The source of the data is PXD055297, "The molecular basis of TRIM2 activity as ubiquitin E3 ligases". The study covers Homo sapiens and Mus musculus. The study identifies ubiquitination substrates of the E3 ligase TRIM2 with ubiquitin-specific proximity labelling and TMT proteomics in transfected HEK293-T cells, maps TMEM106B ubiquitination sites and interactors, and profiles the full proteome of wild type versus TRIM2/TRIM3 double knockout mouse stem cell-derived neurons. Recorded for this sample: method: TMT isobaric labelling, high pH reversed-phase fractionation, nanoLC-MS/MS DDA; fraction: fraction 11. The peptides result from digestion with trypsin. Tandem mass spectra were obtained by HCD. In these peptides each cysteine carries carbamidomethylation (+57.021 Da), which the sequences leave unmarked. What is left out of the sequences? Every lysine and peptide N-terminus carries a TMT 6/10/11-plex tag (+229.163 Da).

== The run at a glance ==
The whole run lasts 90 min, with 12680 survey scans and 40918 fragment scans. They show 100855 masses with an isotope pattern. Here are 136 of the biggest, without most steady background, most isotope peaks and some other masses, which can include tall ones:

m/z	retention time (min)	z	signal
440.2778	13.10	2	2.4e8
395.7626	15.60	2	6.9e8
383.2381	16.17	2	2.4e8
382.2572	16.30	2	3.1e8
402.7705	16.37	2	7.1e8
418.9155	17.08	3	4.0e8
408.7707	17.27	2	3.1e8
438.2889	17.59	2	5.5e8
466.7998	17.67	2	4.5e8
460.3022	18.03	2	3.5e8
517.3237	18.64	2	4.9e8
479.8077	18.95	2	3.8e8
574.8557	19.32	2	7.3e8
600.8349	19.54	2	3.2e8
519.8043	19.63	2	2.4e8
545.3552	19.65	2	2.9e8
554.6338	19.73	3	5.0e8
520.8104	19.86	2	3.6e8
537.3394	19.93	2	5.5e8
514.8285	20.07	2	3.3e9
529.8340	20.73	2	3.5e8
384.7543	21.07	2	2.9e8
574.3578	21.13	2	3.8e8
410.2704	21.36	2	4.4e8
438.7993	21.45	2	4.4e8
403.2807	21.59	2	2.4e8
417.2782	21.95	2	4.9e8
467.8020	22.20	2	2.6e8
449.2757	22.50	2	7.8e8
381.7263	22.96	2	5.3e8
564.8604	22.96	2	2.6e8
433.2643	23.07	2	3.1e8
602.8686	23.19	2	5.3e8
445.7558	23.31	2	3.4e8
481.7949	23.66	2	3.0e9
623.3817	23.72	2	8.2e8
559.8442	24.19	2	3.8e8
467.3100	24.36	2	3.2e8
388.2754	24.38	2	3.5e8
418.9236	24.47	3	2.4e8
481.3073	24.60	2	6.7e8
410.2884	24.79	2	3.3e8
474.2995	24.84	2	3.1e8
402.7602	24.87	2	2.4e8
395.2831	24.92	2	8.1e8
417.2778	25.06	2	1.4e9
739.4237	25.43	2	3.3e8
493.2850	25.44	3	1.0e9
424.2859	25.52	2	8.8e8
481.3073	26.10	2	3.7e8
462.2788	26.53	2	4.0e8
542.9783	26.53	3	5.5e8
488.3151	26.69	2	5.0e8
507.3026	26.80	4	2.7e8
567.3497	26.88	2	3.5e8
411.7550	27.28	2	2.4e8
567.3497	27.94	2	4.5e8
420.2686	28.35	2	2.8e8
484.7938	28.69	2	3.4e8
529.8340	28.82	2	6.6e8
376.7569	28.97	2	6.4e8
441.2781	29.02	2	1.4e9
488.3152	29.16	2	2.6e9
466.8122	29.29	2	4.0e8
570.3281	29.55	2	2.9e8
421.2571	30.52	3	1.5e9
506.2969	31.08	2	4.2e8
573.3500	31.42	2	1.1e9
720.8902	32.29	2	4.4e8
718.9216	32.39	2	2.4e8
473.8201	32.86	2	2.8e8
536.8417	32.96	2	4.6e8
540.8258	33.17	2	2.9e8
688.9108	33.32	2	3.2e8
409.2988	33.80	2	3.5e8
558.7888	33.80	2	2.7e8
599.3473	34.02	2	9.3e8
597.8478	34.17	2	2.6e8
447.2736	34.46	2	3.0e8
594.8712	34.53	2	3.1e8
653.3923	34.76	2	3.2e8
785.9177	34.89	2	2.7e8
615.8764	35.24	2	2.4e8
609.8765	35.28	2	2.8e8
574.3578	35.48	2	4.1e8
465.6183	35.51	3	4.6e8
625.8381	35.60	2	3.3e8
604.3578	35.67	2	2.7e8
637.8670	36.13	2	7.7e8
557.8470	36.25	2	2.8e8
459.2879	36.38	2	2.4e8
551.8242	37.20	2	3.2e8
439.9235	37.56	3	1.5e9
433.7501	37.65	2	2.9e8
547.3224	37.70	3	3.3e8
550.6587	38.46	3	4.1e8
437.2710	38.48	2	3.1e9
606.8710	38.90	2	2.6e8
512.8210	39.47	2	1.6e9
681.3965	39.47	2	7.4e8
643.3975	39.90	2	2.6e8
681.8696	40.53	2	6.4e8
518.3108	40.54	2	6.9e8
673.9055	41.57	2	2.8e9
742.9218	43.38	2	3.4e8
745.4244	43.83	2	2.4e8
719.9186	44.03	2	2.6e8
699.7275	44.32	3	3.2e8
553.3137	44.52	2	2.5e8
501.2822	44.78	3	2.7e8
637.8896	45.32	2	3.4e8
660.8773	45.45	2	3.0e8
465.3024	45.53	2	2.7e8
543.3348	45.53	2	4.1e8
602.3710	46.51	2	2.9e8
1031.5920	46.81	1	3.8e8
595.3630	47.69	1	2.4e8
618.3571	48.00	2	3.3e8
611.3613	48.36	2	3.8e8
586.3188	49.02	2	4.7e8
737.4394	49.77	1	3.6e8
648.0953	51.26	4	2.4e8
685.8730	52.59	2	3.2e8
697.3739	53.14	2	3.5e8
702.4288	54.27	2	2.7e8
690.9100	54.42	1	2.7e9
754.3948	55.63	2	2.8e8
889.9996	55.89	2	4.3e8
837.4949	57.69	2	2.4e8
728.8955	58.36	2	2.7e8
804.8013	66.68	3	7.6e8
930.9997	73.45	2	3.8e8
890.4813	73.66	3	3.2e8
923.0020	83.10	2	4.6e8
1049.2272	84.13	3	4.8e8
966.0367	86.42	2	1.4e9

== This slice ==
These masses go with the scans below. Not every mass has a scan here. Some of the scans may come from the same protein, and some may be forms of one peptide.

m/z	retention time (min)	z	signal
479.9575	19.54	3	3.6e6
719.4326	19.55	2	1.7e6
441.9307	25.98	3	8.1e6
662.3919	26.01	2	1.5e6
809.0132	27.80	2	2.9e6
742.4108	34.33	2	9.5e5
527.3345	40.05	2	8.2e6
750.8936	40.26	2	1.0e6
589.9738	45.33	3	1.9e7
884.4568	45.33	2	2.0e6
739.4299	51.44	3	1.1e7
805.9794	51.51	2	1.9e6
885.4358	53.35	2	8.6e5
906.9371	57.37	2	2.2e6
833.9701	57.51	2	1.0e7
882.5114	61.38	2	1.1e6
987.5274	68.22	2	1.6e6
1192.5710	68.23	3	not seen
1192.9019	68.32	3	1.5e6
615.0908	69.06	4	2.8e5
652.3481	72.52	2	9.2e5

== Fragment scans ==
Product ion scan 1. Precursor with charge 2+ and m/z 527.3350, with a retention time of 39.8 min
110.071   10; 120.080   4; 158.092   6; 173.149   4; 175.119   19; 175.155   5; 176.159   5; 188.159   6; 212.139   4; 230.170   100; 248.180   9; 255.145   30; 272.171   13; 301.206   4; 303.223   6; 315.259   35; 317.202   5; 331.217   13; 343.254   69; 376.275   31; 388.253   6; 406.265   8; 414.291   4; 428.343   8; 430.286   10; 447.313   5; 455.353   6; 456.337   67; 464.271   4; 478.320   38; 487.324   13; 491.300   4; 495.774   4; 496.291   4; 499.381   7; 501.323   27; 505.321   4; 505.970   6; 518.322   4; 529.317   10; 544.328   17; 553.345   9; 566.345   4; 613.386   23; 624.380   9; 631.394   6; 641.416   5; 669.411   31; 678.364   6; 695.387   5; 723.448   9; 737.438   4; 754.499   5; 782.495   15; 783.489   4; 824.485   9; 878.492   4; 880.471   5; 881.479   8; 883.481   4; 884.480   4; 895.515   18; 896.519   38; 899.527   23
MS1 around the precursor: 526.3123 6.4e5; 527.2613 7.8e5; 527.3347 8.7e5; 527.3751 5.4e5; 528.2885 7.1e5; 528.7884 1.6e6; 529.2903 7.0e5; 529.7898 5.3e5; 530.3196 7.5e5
Ions assigned:
230.170	cleaved tag
669.411	b5
255.145	y2-NH3
501.323	b3
175.119	y1
782.495	b6
331.217	b1
272.171	y2
430.286	b2
553.345	y5
723.448	y7
624.380	y6
158.092	y1-NH3
303.223	a1
641.416	a5
754.499	a6
Plausible peptides:
1. TVAPALPR: 99%
Source protein: Endoplasmic reticulum junction formation protein lunapark (Lnpk, Q7TQ95)

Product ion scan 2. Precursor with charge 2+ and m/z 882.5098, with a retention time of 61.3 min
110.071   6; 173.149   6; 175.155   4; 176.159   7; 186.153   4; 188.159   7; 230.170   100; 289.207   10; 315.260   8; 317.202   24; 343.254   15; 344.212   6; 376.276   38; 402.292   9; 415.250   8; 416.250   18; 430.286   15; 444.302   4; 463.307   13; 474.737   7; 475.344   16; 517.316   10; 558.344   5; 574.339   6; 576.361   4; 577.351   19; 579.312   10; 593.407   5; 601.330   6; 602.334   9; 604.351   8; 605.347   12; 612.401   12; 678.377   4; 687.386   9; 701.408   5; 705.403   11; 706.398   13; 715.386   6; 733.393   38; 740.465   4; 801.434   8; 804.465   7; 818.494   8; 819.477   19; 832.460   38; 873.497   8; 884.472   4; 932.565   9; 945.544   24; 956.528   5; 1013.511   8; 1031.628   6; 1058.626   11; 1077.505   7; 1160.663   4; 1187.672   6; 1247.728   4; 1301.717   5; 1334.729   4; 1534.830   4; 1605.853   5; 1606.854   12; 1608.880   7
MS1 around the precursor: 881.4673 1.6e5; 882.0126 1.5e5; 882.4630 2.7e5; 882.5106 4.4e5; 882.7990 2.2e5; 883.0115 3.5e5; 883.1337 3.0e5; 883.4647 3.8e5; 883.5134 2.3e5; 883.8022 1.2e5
Ions assigned:
230.170	cleaved tag
733.393	b5
376.276	y1
832.460	b6
317.202	b1
945.544	b7
819.477	y5
577.351	y3
430.286	b2
706.398	y4
463.307	y2
1058.626	b8
705.403	a5
289.207	a1
517.316	b3
932.565	y6
402.292	a2
604.351	b4
873.497	precursor-H2O++
804.465	a6
1031.628	y7
1187.672	b9
715.386	b5-H2O
1301.717	b10
1334.729	y10
1160.663	y8
Plausible peptides:
1. SLSSEVILENSK: 99%
Source protein: Integrin beta-1 (Itgb1, P09055)

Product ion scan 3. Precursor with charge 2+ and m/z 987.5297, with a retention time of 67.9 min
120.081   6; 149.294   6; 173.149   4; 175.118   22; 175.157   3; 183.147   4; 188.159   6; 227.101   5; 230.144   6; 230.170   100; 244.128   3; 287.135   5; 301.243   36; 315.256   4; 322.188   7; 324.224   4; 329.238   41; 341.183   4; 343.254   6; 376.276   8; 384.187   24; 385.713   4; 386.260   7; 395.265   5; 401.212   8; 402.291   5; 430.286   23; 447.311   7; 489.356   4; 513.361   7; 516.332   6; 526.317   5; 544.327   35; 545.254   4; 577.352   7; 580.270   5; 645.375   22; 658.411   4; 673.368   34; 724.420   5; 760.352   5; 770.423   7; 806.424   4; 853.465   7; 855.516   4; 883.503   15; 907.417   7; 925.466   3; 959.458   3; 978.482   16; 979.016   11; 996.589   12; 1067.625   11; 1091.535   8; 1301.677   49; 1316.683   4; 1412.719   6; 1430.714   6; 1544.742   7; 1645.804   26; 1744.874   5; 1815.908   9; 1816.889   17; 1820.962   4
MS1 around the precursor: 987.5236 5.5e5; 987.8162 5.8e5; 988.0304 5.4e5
Ions assigned:
230.170	cleaved tag
1301.677	y12
329.238	b1
301.243	a1
544.327	b3
673.368	b4
1645.804	y15
384.187	y3-NH3
430.286	b2
175.118	y1
645.375	a4
883.503	b6
996.589	b7
1067.625	b8
979.016	precursor-NH3++
401.212	y3
1091.535	y10
907.417	y8
770.423	b5
1544.742	y14
516.332	a3
1412.719	y13-H2O
1430.714	y13
120.081	imm. F
287.135	y2-NH3
760.352	y7
227.101	EP internal
526.317	b3-H2O
395.265	PILA internal
402.291	a2
324.224	PIL internal
545.254	y5
Plausible peptides:
1. VTNEPILAFSQGSPER: 99%
Source protein: Delta-1-pyrroline-5-carboxylate dehydrogenase, mitochondrial (Aldh4a1, Q8CHT0)

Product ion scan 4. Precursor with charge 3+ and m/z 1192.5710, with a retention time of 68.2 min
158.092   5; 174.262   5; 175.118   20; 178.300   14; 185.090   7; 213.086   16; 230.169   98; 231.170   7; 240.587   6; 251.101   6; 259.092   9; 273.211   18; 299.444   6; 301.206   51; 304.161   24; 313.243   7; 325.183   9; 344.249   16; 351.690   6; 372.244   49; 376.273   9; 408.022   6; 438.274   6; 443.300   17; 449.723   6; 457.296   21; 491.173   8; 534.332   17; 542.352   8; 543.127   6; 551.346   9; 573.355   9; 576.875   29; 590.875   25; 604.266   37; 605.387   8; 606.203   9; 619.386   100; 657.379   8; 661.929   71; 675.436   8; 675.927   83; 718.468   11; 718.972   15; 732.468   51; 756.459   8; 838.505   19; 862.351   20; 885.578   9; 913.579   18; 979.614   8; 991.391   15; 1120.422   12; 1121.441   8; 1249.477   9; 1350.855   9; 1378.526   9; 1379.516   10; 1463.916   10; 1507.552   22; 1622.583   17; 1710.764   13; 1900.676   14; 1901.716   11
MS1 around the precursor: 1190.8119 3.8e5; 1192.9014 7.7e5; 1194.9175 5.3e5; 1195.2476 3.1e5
Ions assigned:
619.386	b9++
230.169	cleaved tag
675.927	b10++
732.468	b11++
301.206	b1
372.244	b2
604.266	y6
590.875	b8++
304.161	y2
1507.552	y13
457.296	b5++
862.351	y8
175.118	y1
838.505	b13++
273.211	a1
913.579	b5
1622.583	y14
534.332	b7++
213.086	PD internal
344.249	a2
991.391	y9
1900.676	y16
1463.916	b11
606.203	PDYDD internal
1350.855	b10
1378.526	y12
259.092	EE internal
1249.477	y11
542.352	PSK internal
491.173	PDYD internal
185.090	PS internal
231.170	cleaved tag isotope
158.092	y1-NH3
Plausible peptides:
1. AAPSKPGLGLLPDYDDEEEEEEEGGGEER: 99%
Source protein: Zinc finger protein 830 (Znf830, Q8R1N0)

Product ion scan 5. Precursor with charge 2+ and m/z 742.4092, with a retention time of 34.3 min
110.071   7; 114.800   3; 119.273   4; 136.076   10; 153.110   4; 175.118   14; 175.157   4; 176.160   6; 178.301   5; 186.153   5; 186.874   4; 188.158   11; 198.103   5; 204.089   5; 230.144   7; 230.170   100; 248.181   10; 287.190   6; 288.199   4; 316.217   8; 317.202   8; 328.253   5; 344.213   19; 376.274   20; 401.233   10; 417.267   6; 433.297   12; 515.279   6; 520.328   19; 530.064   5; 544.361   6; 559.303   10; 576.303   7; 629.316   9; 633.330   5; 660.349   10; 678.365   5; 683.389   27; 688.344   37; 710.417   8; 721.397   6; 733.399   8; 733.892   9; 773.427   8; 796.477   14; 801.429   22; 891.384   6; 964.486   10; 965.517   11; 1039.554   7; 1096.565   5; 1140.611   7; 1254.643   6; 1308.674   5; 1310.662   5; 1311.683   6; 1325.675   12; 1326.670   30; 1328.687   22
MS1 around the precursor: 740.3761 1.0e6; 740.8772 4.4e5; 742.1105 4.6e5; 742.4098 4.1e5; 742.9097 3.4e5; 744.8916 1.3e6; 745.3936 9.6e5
Ions assigned:
230.170	cleaved tag
688.344	b4
683.389	y4
801.429	b5
376.274	y1
520.328	y3
344.213	b1
796.477	y5
433.297	y2
964.486	b6
136.076	imm. Y
660.349	a4
559.303	b3
733.892	precursor-NH3++
733.399	precursor-H2O++
316.217	a1
1039.554	y7
1140.611	y8
417.267	a2
Plausible peptides:
1. NTNEIYSGK: 99%
Source protein: Integrin beta-1 (Itgb1, P09055)

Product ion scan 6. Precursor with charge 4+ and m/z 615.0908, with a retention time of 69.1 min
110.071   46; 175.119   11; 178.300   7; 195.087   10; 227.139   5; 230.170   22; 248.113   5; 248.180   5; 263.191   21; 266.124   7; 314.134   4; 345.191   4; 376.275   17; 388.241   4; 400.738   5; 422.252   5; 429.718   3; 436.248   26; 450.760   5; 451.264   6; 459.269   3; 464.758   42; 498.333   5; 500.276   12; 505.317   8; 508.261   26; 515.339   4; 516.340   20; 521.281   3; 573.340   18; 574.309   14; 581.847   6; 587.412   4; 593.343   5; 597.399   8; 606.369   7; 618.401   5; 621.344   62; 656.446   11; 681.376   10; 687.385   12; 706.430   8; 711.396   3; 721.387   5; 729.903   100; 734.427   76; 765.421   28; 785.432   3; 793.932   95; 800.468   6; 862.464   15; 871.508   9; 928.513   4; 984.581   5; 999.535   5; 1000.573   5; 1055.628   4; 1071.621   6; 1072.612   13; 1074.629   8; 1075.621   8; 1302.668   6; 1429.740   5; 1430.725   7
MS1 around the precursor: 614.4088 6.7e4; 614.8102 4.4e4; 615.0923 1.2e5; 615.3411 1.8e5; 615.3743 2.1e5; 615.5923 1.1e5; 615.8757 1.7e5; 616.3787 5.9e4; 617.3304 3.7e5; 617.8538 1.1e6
Ions assigned:
729.903	y10++
793.932	y12++
734.427	b4
621.344	b3
110.071	imm. H
464.758	b6++
765.421	y11++
508.261	b2
436.248	b5++
230.170	cleaved tag
573.340	y7++
376.275	y1
862.464	y13++
500.276	b7++
681.376	y9++
195.087	HG internal
505.317	y2
706.430	a4
266.124	HGA internal
618.401	y3
721.387	y10-NH3++
593.343	a3
928.513	b6
314.134	PSE internal
Plausible peptides:
1. DYLLHGAPSEIREELEK: 99%
Source protein: Divergent protein kinase domain 1A (Dipk1a, Q9D6I7)

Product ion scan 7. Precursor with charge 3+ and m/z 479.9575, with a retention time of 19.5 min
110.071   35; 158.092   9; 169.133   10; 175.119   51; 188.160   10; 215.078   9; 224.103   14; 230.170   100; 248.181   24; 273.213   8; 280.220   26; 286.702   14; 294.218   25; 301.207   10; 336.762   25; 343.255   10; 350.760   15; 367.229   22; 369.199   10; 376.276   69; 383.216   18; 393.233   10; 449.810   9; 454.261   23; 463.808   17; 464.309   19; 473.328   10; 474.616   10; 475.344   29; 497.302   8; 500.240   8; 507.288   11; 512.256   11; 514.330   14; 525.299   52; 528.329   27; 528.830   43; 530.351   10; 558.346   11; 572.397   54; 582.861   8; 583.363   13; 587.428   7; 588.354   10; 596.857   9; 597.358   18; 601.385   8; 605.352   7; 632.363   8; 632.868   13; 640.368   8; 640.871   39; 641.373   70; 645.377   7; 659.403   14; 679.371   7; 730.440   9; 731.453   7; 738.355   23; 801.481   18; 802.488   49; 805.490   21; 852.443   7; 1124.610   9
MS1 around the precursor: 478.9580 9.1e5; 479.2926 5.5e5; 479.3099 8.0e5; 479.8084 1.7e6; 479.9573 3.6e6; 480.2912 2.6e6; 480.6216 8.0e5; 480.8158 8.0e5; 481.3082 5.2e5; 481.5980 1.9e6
Ions assigned:
230.170	cleaved tag
175.119	y1
110.071	imm. H
528.329	b5++
294.218	b1++
738.355	y6
464.309	b4++ isotope
383.216	y3
463.808	b4++
350.760	b2++
512.256	y4
596.857	b6++
158.092	y1-NH3
587.428	b1
Plausible peptides:
1. KLPEEHAR: 99%
Source protein: Protein kinase C iota type (Prkci, Q62074) (or a close relative)

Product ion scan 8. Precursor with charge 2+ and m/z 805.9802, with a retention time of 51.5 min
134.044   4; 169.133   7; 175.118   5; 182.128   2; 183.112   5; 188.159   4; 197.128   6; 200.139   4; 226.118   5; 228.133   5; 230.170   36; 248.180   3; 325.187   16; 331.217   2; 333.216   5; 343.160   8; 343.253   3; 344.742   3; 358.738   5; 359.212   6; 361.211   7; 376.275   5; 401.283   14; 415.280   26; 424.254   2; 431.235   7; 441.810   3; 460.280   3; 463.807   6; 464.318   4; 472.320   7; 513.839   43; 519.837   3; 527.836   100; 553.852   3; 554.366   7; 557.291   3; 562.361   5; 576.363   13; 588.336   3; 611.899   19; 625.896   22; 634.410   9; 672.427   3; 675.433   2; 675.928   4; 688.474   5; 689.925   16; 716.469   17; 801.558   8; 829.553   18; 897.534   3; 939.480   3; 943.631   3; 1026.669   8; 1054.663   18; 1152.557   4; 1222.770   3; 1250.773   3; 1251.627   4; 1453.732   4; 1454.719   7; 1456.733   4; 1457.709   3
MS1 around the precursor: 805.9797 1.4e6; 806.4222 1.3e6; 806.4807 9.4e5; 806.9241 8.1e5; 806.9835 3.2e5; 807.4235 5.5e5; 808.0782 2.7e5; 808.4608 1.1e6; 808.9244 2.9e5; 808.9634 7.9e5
Ions assigned:
527.836	b5++
230.170	cleaved tag
625.896	b7++
1054.663	b5
829.553	b3
716.469	b2
325.187	QPV internal
689.925	b8++
576.363	b6++
801.558	a3
1026.669	a5
343.160	y3-H2O
169.133	PV-CO internal
197.128	PV internal
359.212	b1
226.118	PQ internal
688.474	a2
228.133	VQ internal
200.139	VQ-CO internal
134.044	y1
557.291	y5
1250.773	b7
331.217	a1
424.254	PVQV internal
Plausible peptides:
1. EKLPQPVQVD: 99%
Source protein: Integrin beta-1 (Itgb1, P09055)

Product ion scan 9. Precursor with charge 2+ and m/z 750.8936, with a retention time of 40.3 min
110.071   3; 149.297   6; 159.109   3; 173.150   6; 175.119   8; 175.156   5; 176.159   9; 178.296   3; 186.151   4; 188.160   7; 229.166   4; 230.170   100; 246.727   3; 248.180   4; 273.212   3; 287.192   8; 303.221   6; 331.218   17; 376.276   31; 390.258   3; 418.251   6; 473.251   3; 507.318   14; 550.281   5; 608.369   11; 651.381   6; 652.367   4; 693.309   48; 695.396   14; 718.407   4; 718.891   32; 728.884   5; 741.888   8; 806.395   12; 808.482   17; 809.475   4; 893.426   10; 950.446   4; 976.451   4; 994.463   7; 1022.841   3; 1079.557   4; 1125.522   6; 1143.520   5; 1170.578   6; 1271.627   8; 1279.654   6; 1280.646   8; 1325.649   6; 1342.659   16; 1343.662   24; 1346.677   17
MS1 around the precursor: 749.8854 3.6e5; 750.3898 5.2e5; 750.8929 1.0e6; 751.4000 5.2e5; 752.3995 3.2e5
Ions assigned:
230.170	cleaved tag
693.309	b4
376.276	y1
331.218	b1
808.482	y5
695.396	y4
507.318	y2
806.395	b5
608.369	y3
893.426	b6
741.888	precursor-H2O++
418.251	b2
303.221	a1
1170.578	y8
1125.522	b8
550.281	a3
390.258	a2
Plausible peptides:
1. TSCDLSTMK: 99%
Source protein: Divergent protein kinase domain 1A (Dipk1a, Q9D6I7)

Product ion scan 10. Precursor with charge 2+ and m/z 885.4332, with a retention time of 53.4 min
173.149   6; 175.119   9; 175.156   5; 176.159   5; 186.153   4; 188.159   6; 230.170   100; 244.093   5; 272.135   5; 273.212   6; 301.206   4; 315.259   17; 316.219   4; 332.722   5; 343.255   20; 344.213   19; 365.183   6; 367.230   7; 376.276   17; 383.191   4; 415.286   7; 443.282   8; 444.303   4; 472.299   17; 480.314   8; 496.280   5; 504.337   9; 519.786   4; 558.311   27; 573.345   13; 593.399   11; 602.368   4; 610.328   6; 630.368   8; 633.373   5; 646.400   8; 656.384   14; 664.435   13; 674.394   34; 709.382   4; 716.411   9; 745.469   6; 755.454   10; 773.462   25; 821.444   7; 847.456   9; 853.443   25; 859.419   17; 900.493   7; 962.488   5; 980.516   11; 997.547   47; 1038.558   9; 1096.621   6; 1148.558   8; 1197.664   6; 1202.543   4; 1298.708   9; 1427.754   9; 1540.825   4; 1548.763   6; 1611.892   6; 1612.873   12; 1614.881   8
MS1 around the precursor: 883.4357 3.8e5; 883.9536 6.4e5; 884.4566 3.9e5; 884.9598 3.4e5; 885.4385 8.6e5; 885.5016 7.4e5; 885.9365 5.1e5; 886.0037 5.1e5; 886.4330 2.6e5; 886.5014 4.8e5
Ions assigned:
230.170	cleaved tag
558.311	b3
344.213	b1
859.419	b5
376.276	y1
847.456	y5-CH4SO
716.411	y4-CH4SO
504.337	y2
443.282	b2
1148.558	y7-CH4SO
415.286	a2
962.488	y6-CH4SO
633.373	y3
1202.543	b8-CH4SO
316.219	a1
Plausible peptides:
1. NVDWDMM[Oxidation]EQK: 55%
2. NVDWDM[Oxidation]MEQK: 45%
Source protein: Protein kinase C iota type (Prkci, Q62074)

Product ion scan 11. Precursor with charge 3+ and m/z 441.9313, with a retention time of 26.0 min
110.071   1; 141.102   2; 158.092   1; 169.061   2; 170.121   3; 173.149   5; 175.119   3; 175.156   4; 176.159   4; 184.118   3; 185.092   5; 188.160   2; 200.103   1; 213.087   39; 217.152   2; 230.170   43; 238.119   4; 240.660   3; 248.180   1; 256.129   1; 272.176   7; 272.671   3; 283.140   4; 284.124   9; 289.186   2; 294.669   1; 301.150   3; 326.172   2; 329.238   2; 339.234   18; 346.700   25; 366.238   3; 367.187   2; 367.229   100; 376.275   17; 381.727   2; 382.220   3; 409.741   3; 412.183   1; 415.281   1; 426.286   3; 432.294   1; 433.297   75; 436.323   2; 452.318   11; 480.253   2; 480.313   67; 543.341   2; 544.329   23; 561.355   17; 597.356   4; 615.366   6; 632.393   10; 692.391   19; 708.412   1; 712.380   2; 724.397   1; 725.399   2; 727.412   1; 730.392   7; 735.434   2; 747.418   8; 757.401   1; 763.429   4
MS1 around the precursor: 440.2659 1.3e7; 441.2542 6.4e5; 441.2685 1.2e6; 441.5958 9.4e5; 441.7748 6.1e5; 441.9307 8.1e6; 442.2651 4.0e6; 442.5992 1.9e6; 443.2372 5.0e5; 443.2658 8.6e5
Ions assigned:
367.229	b1
433.297	y2
480.313	b2
230.170	cleaved tag
213.087	PD internal
346.700	b4++
544.329	y3-NH3
692.391	b4
339.234	a1
376.275	y1
561.355	y3
452.318	a2
632.393	y4
284.124	PDA internal
747.418	y5
730.392	y5-NH3
615.366	y4-NH3
185.092	PD-CO internal
763.429	b5
240.660	b2++
272.671	y3-NH3++
184.118	b1++
382.220	b5++
543.341	y3-H2O
217.152	y2++
326.172	LPD internal
289.186	b3++
735.434	a5
110.071	imm. H
200.103	AQ internal
412.183	PDAQ internal
Plausible peptides:
1. HLPDAQGK: 99%
Source protein: Zinc finger protein 830 (Znf830, Q8R1N0)

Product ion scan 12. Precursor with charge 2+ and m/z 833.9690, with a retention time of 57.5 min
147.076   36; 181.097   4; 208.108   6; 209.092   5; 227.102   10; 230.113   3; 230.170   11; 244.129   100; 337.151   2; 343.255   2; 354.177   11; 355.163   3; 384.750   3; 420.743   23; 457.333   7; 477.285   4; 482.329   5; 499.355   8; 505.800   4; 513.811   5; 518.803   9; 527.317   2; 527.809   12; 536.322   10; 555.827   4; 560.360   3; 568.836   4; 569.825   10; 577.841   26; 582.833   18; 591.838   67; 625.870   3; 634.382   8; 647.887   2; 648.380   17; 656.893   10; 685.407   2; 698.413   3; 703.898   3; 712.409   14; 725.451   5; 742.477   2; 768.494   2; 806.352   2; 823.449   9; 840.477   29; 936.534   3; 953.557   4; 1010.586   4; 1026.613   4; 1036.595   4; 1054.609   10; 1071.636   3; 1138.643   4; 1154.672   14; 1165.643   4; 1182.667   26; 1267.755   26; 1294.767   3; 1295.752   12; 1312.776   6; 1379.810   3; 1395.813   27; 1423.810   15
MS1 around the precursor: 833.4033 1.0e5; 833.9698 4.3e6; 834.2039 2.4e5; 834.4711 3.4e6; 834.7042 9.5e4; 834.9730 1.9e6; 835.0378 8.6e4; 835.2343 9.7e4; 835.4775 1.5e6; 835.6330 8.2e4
Ions assigned:
244.129	y2
591.838	b8++
147.076	y1
840.477	b5
1395.813	a10
1267.755	a9
1182.667	b8
582.833	b8-H2O++
648.380	b9++
1423.810	b10
712.409	b10++
1154.672	a8
1295.752	b9
527.809	b7++
354.177	y3-H2O
230.170	cleaved tag
227.102	y2-NH3
1054.609	b7
823.449	b5-NH3
518.803	b7-H2O++
499.355	b2
482.329	b2-NH3
725.451	b4
477.285	b6++
1036.595	b7-H2O
1165.643	b8-NH3
1026.613	a7
953.557	b6
230.113	TQ internal
936.534	b6-NH3
703.898	b10-NH3++
355.163	y3-NH3
343.255	b1
Plausible peptides:
1. LRPEDITQIQPQ: 99%
Source protein: Integrin beta-1 (Itgb1, P09055)

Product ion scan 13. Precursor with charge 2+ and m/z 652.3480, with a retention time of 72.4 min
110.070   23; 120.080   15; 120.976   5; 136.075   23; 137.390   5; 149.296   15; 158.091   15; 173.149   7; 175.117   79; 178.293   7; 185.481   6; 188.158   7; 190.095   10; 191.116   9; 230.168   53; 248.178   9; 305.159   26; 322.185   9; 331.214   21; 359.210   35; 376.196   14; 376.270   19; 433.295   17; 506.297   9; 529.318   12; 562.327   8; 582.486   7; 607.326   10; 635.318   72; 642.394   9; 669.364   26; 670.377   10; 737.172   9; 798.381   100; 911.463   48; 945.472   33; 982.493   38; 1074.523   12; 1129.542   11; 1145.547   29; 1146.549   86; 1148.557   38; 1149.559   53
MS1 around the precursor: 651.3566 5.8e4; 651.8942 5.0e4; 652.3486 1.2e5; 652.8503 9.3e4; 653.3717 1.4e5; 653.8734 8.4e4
Ions assigned:
798.381	b4
175.117	y1
635.318	b3
230.168	cleaved tag
911.463	b5
982.493	b6
359.210	b1
945.472	y7
305.159	y2-NH3
669.364	y5
136.075	imm. Y
331.214	a1
158.091	y1-NH3
120.080	imm. F
376.196	y3-NH3
607.326	a3
322.185	y2
Plausible peptides:
1. EFEYIAFR: 99%
Source protein: Endoplasmic reticulum junction formation protein lunapark (Lnpk, Q7TQ95)

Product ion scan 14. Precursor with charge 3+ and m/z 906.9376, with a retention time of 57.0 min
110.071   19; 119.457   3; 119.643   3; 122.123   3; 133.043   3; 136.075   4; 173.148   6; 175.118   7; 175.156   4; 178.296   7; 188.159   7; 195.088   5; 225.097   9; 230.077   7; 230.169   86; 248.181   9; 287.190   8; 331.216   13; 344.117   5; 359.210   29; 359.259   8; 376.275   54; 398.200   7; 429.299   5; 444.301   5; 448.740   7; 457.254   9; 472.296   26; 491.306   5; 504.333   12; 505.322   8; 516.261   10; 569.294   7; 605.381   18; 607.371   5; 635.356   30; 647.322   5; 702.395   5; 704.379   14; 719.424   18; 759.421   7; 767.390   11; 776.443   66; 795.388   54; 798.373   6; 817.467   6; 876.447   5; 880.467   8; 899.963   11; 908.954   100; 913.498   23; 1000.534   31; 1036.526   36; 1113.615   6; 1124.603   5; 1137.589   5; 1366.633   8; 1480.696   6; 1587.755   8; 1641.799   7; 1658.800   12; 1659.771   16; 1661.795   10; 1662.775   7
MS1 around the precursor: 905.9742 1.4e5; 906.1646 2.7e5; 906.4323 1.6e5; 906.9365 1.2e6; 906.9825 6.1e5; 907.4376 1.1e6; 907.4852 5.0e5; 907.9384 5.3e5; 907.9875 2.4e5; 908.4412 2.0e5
Ions assigned: none
Plausible peptides: not identified

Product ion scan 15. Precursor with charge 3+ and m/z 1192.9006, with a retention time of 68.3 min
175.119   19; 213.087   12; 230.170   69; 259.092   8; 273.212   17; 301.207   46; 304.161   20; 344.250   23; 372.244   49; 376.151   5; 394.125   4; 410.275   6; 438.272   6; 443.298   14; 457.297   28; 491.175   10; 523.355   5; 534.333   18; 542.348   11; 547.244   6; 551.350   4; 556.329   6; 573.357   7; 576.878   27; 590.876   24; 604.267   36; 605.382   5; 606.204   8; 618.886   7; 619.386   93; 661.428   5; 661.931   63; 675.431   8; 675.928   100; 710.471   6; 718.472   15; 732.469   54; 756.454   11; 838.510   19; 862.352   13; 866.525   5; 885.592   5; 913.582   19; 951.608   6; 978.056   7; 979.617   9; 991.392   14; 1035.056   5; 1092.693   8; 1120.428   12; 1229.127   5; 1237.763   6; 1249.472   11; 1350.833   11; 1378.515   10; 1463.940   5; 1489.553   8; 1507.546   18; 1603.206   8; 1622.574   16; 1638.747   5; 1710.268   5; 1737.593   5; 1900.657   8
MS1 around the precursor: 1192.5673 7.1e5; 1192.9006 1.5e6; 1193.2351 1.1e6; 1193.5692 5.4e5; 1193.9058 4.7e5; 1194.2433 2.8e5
Ions assigned:
675.928	b10++
619.386	b9++
230.170	cleaved tag
732.469	b11++
372.244	b2
301.207	b1
604.267	y6
457.297	b5++
590.876	b8++
344.250	a2
304.161	y2
838.510	b13++
913.582	b5
175.119	y1
534.333	b7++
1507.546	y13
273.212	a1
1622.574	y14
991.392	y9
862.352	y8
1120.428	y10
213.087	PD internal
1249.472	y11
1350.833	b10
542.348	PSK internal
491.175	PDYD internal
1378.515	y12
1489.553	y13-H2O
1900.657	y16
606.204	PDYDD internal
259.092	EE internal
1237.763	b9
556.329	b4
438.272	PGLGL internal
547.244	y5
376.151	PDY internal
885.592	a5
1463.940	b11
1035.056	b16++
551.350	PGLGLL internal
394.125	DYD internal
Plausible peptides:
1. AAPSKPGLGLLPDYDDEEEEEEEGGGEER at M+1: 99%
Source protein: Zinc finger protein 830 (Znf830, Q8R1N0)

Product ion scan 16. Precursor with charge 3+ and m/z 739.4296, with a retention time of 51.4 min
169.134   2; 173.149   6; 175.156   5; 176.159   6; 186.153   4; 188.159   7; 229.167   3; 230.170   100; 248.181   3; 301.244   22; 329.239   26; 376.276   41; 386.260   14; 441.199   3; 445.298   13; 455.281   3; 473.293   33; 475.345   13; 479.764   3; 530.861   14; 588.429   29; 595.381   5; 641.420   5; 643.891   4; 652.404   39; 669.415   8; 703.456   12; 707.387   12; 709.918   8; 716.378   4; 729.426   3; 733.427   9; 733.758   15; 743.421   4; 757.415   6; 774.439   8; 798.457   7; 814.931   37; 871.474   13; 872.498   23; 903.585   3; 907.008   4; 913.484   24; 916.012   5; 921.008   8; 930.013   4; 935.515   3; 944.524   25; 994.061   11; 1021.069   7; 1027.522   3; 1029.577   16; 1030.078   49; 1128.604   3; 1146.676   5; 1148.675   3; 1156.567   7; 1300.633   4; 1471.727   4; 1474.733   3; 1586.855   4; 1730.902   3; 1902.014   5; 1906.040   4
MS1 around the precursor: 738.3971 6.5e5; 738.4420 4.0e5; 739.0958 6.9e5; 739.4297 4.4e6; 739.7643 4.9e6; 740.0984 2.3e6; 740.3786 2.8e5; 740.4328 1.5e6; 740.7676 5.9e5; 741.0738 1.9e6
Ions assigned:
230.170	cleaved tag
376.276	y1
652.404	y7++
814.931	b11++
473.293	b3
588.429	y3
329.239	b1
944.524	y13++
913.484	b7
872.498	y11++
301.244	a1
733.758	precursor-NH3+++
386.260	b2
530.861	y5++
475.345	y2
445.298	a3
871.474	b12++
703.456	y4
733.427	precursor-H2O+++
669.415	b5
709.918	y8++
774.439	y9++
921.008	b13++
1156.567	b9
798.457	b6
757.415	b10++
916.012	y12++
595.381	y6++
641.420	a5
716.378	DNEK internal
907.008	y12-H2O++
643.891	y7-NH3++
1027.522	b8
935.515	y13-H2O++
455.281	b3-H2O
441.199	PVED internal
Plausible peptides:
1. VGSPVEDNEKDLVK: 99%
Source protein: 26S proteasome non-ATPase regulatory subunit 4 (Psmd4, O35226)

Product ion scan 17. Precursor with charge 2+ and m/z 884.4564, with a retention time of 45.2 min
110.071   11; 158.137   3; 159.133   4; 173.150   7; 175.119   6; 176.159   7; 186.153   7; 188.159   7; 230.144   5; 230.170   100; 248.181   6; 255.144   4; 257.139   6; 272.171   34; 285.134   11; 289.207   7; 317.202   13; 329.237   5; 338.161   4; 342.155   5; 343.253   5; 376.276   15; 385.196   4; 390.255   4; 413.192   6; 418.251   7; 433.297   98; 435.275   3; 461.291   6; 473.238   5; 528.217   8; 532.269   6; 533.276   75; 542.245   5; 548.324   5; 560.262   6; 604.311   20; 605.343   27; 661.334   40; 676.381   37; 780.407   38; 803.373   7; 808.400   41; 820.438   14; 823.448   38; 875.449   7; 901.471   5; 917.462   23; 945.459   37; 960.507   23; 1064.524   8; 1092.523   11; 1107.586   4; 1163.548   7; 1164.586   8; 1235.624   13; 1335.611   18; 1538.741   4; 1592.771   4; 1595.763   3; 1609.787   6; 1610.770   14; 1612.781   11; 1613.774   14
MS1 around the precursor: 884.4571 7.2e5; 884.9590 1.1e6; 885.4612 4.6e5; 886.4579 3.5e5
Ions assigned:
230.170	cleaved tag
433.297	y2
533.276	b3
808.400	b6
661.334	b5
823.448	y6
780.407	a6
676.381	y5
945.459	b7
605.343	y4
960.507	y7
917.462	a7
604.311	b4
1335.611	b11
376.276	y1
317.202	b1
1235.624	y10
285.134	FH internal
110.071	imm. H
1092.523	b8
1164.586	y9
875.449	precursor-H2O++
418.251	b2
289.207	a1
257.139	FH-CO internal
413.192	AGFH internal
548.324	y3
342.155	GFH internal
473.238	b7++
390.255	a2
Plausible peptides:
1. STDAGFHFAGDGK: 99%
Source protein: Integrin beta-1 (Itgb1, P09055)

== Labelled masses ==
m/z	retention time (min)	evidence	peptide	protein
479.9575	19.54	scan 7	KLPEEHAR	Prkci (or a close relative)
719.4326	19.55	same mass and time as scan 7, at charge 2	KLPEEHAR	Prkci (or a close relative)
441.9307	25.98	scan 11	HLPDAQGK	Znf830
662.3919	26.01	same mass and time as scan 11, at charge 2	HLPDAQGK	Znf830
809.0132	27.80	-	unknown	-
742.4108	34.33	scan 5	NTNEIYSGK	Itgb1
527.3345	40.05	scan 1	TVAPALPR	Lnpk
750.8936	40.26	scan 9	TSCDLSTMK	Dipk1a
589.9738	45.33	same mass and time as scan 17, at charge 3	STDAGFHFAGDGK	Itgb1
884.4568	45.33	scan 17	STDAGFHFAGDGK	Itgb1
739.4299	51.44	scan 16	VGSPVEDNEKDLVK	Psmd4
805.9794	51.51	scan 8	EKLPQPVQVD	Itgb1
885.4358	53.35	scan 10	NVDWDMM[Oxidation]EQK (site uncertain)	Prkci
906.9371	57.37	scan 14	unknown	-
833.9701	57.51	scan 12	LRPEDITQIQPQ	Itgb1
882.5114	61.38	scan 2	SLSSEVILENSK	Itgb1
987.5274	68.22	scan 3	VTNEPILAFSQGSPER	Aldh4a1
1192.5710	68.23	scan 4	AAPSKPGLGLLPDYDDEEEEEEEGGGEER	Znf830
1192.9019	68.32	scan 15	AAPSKPGLGLLPDYDDEEEEEEEGGGEER at M+1	Znf830
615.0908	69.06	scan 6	DYLLHGAPSEIREELEK	Dipk1a
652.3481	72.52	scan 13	EFEYIAFR	Lnpk

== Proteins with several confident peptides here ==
- Scans 1 and 13: 2 peptides of Endoplasmic reticulum junction formation protein lunapark (Lnpk, Q7TQ95). These scans cover residues 211-218 and 285-292 of its 425 residues.
- Scans 2, 5, 8, 12 and 17: 5 peptides of Integrin beta-1 (Itgb1, P09055). These scans cover residues 106-117, 277-289, 377-388, 543-551 and 677-686 of its 798 residues.
- Scans 4, 11 and 15: 2 peptides of Zinc finger protein 830 (Znf830, Q8R1N0). These scans cover residues 140-168 and 174-181 of its 363 residues.
- Scans 6 and 9: 2 peptides of Divergent protein kinase domain 1A (Dipk1a, Q9D6I7). These scans cover residues 345-353 and 372-388 of its 428 residues.
- Scans 7 and 10: 2 peptides of Protein kinase C iota type (Prkci, Q62074). These scans cover residues 348-355 and 523-532 of its 595 residues. 1 of the peptides could also come from a close relative.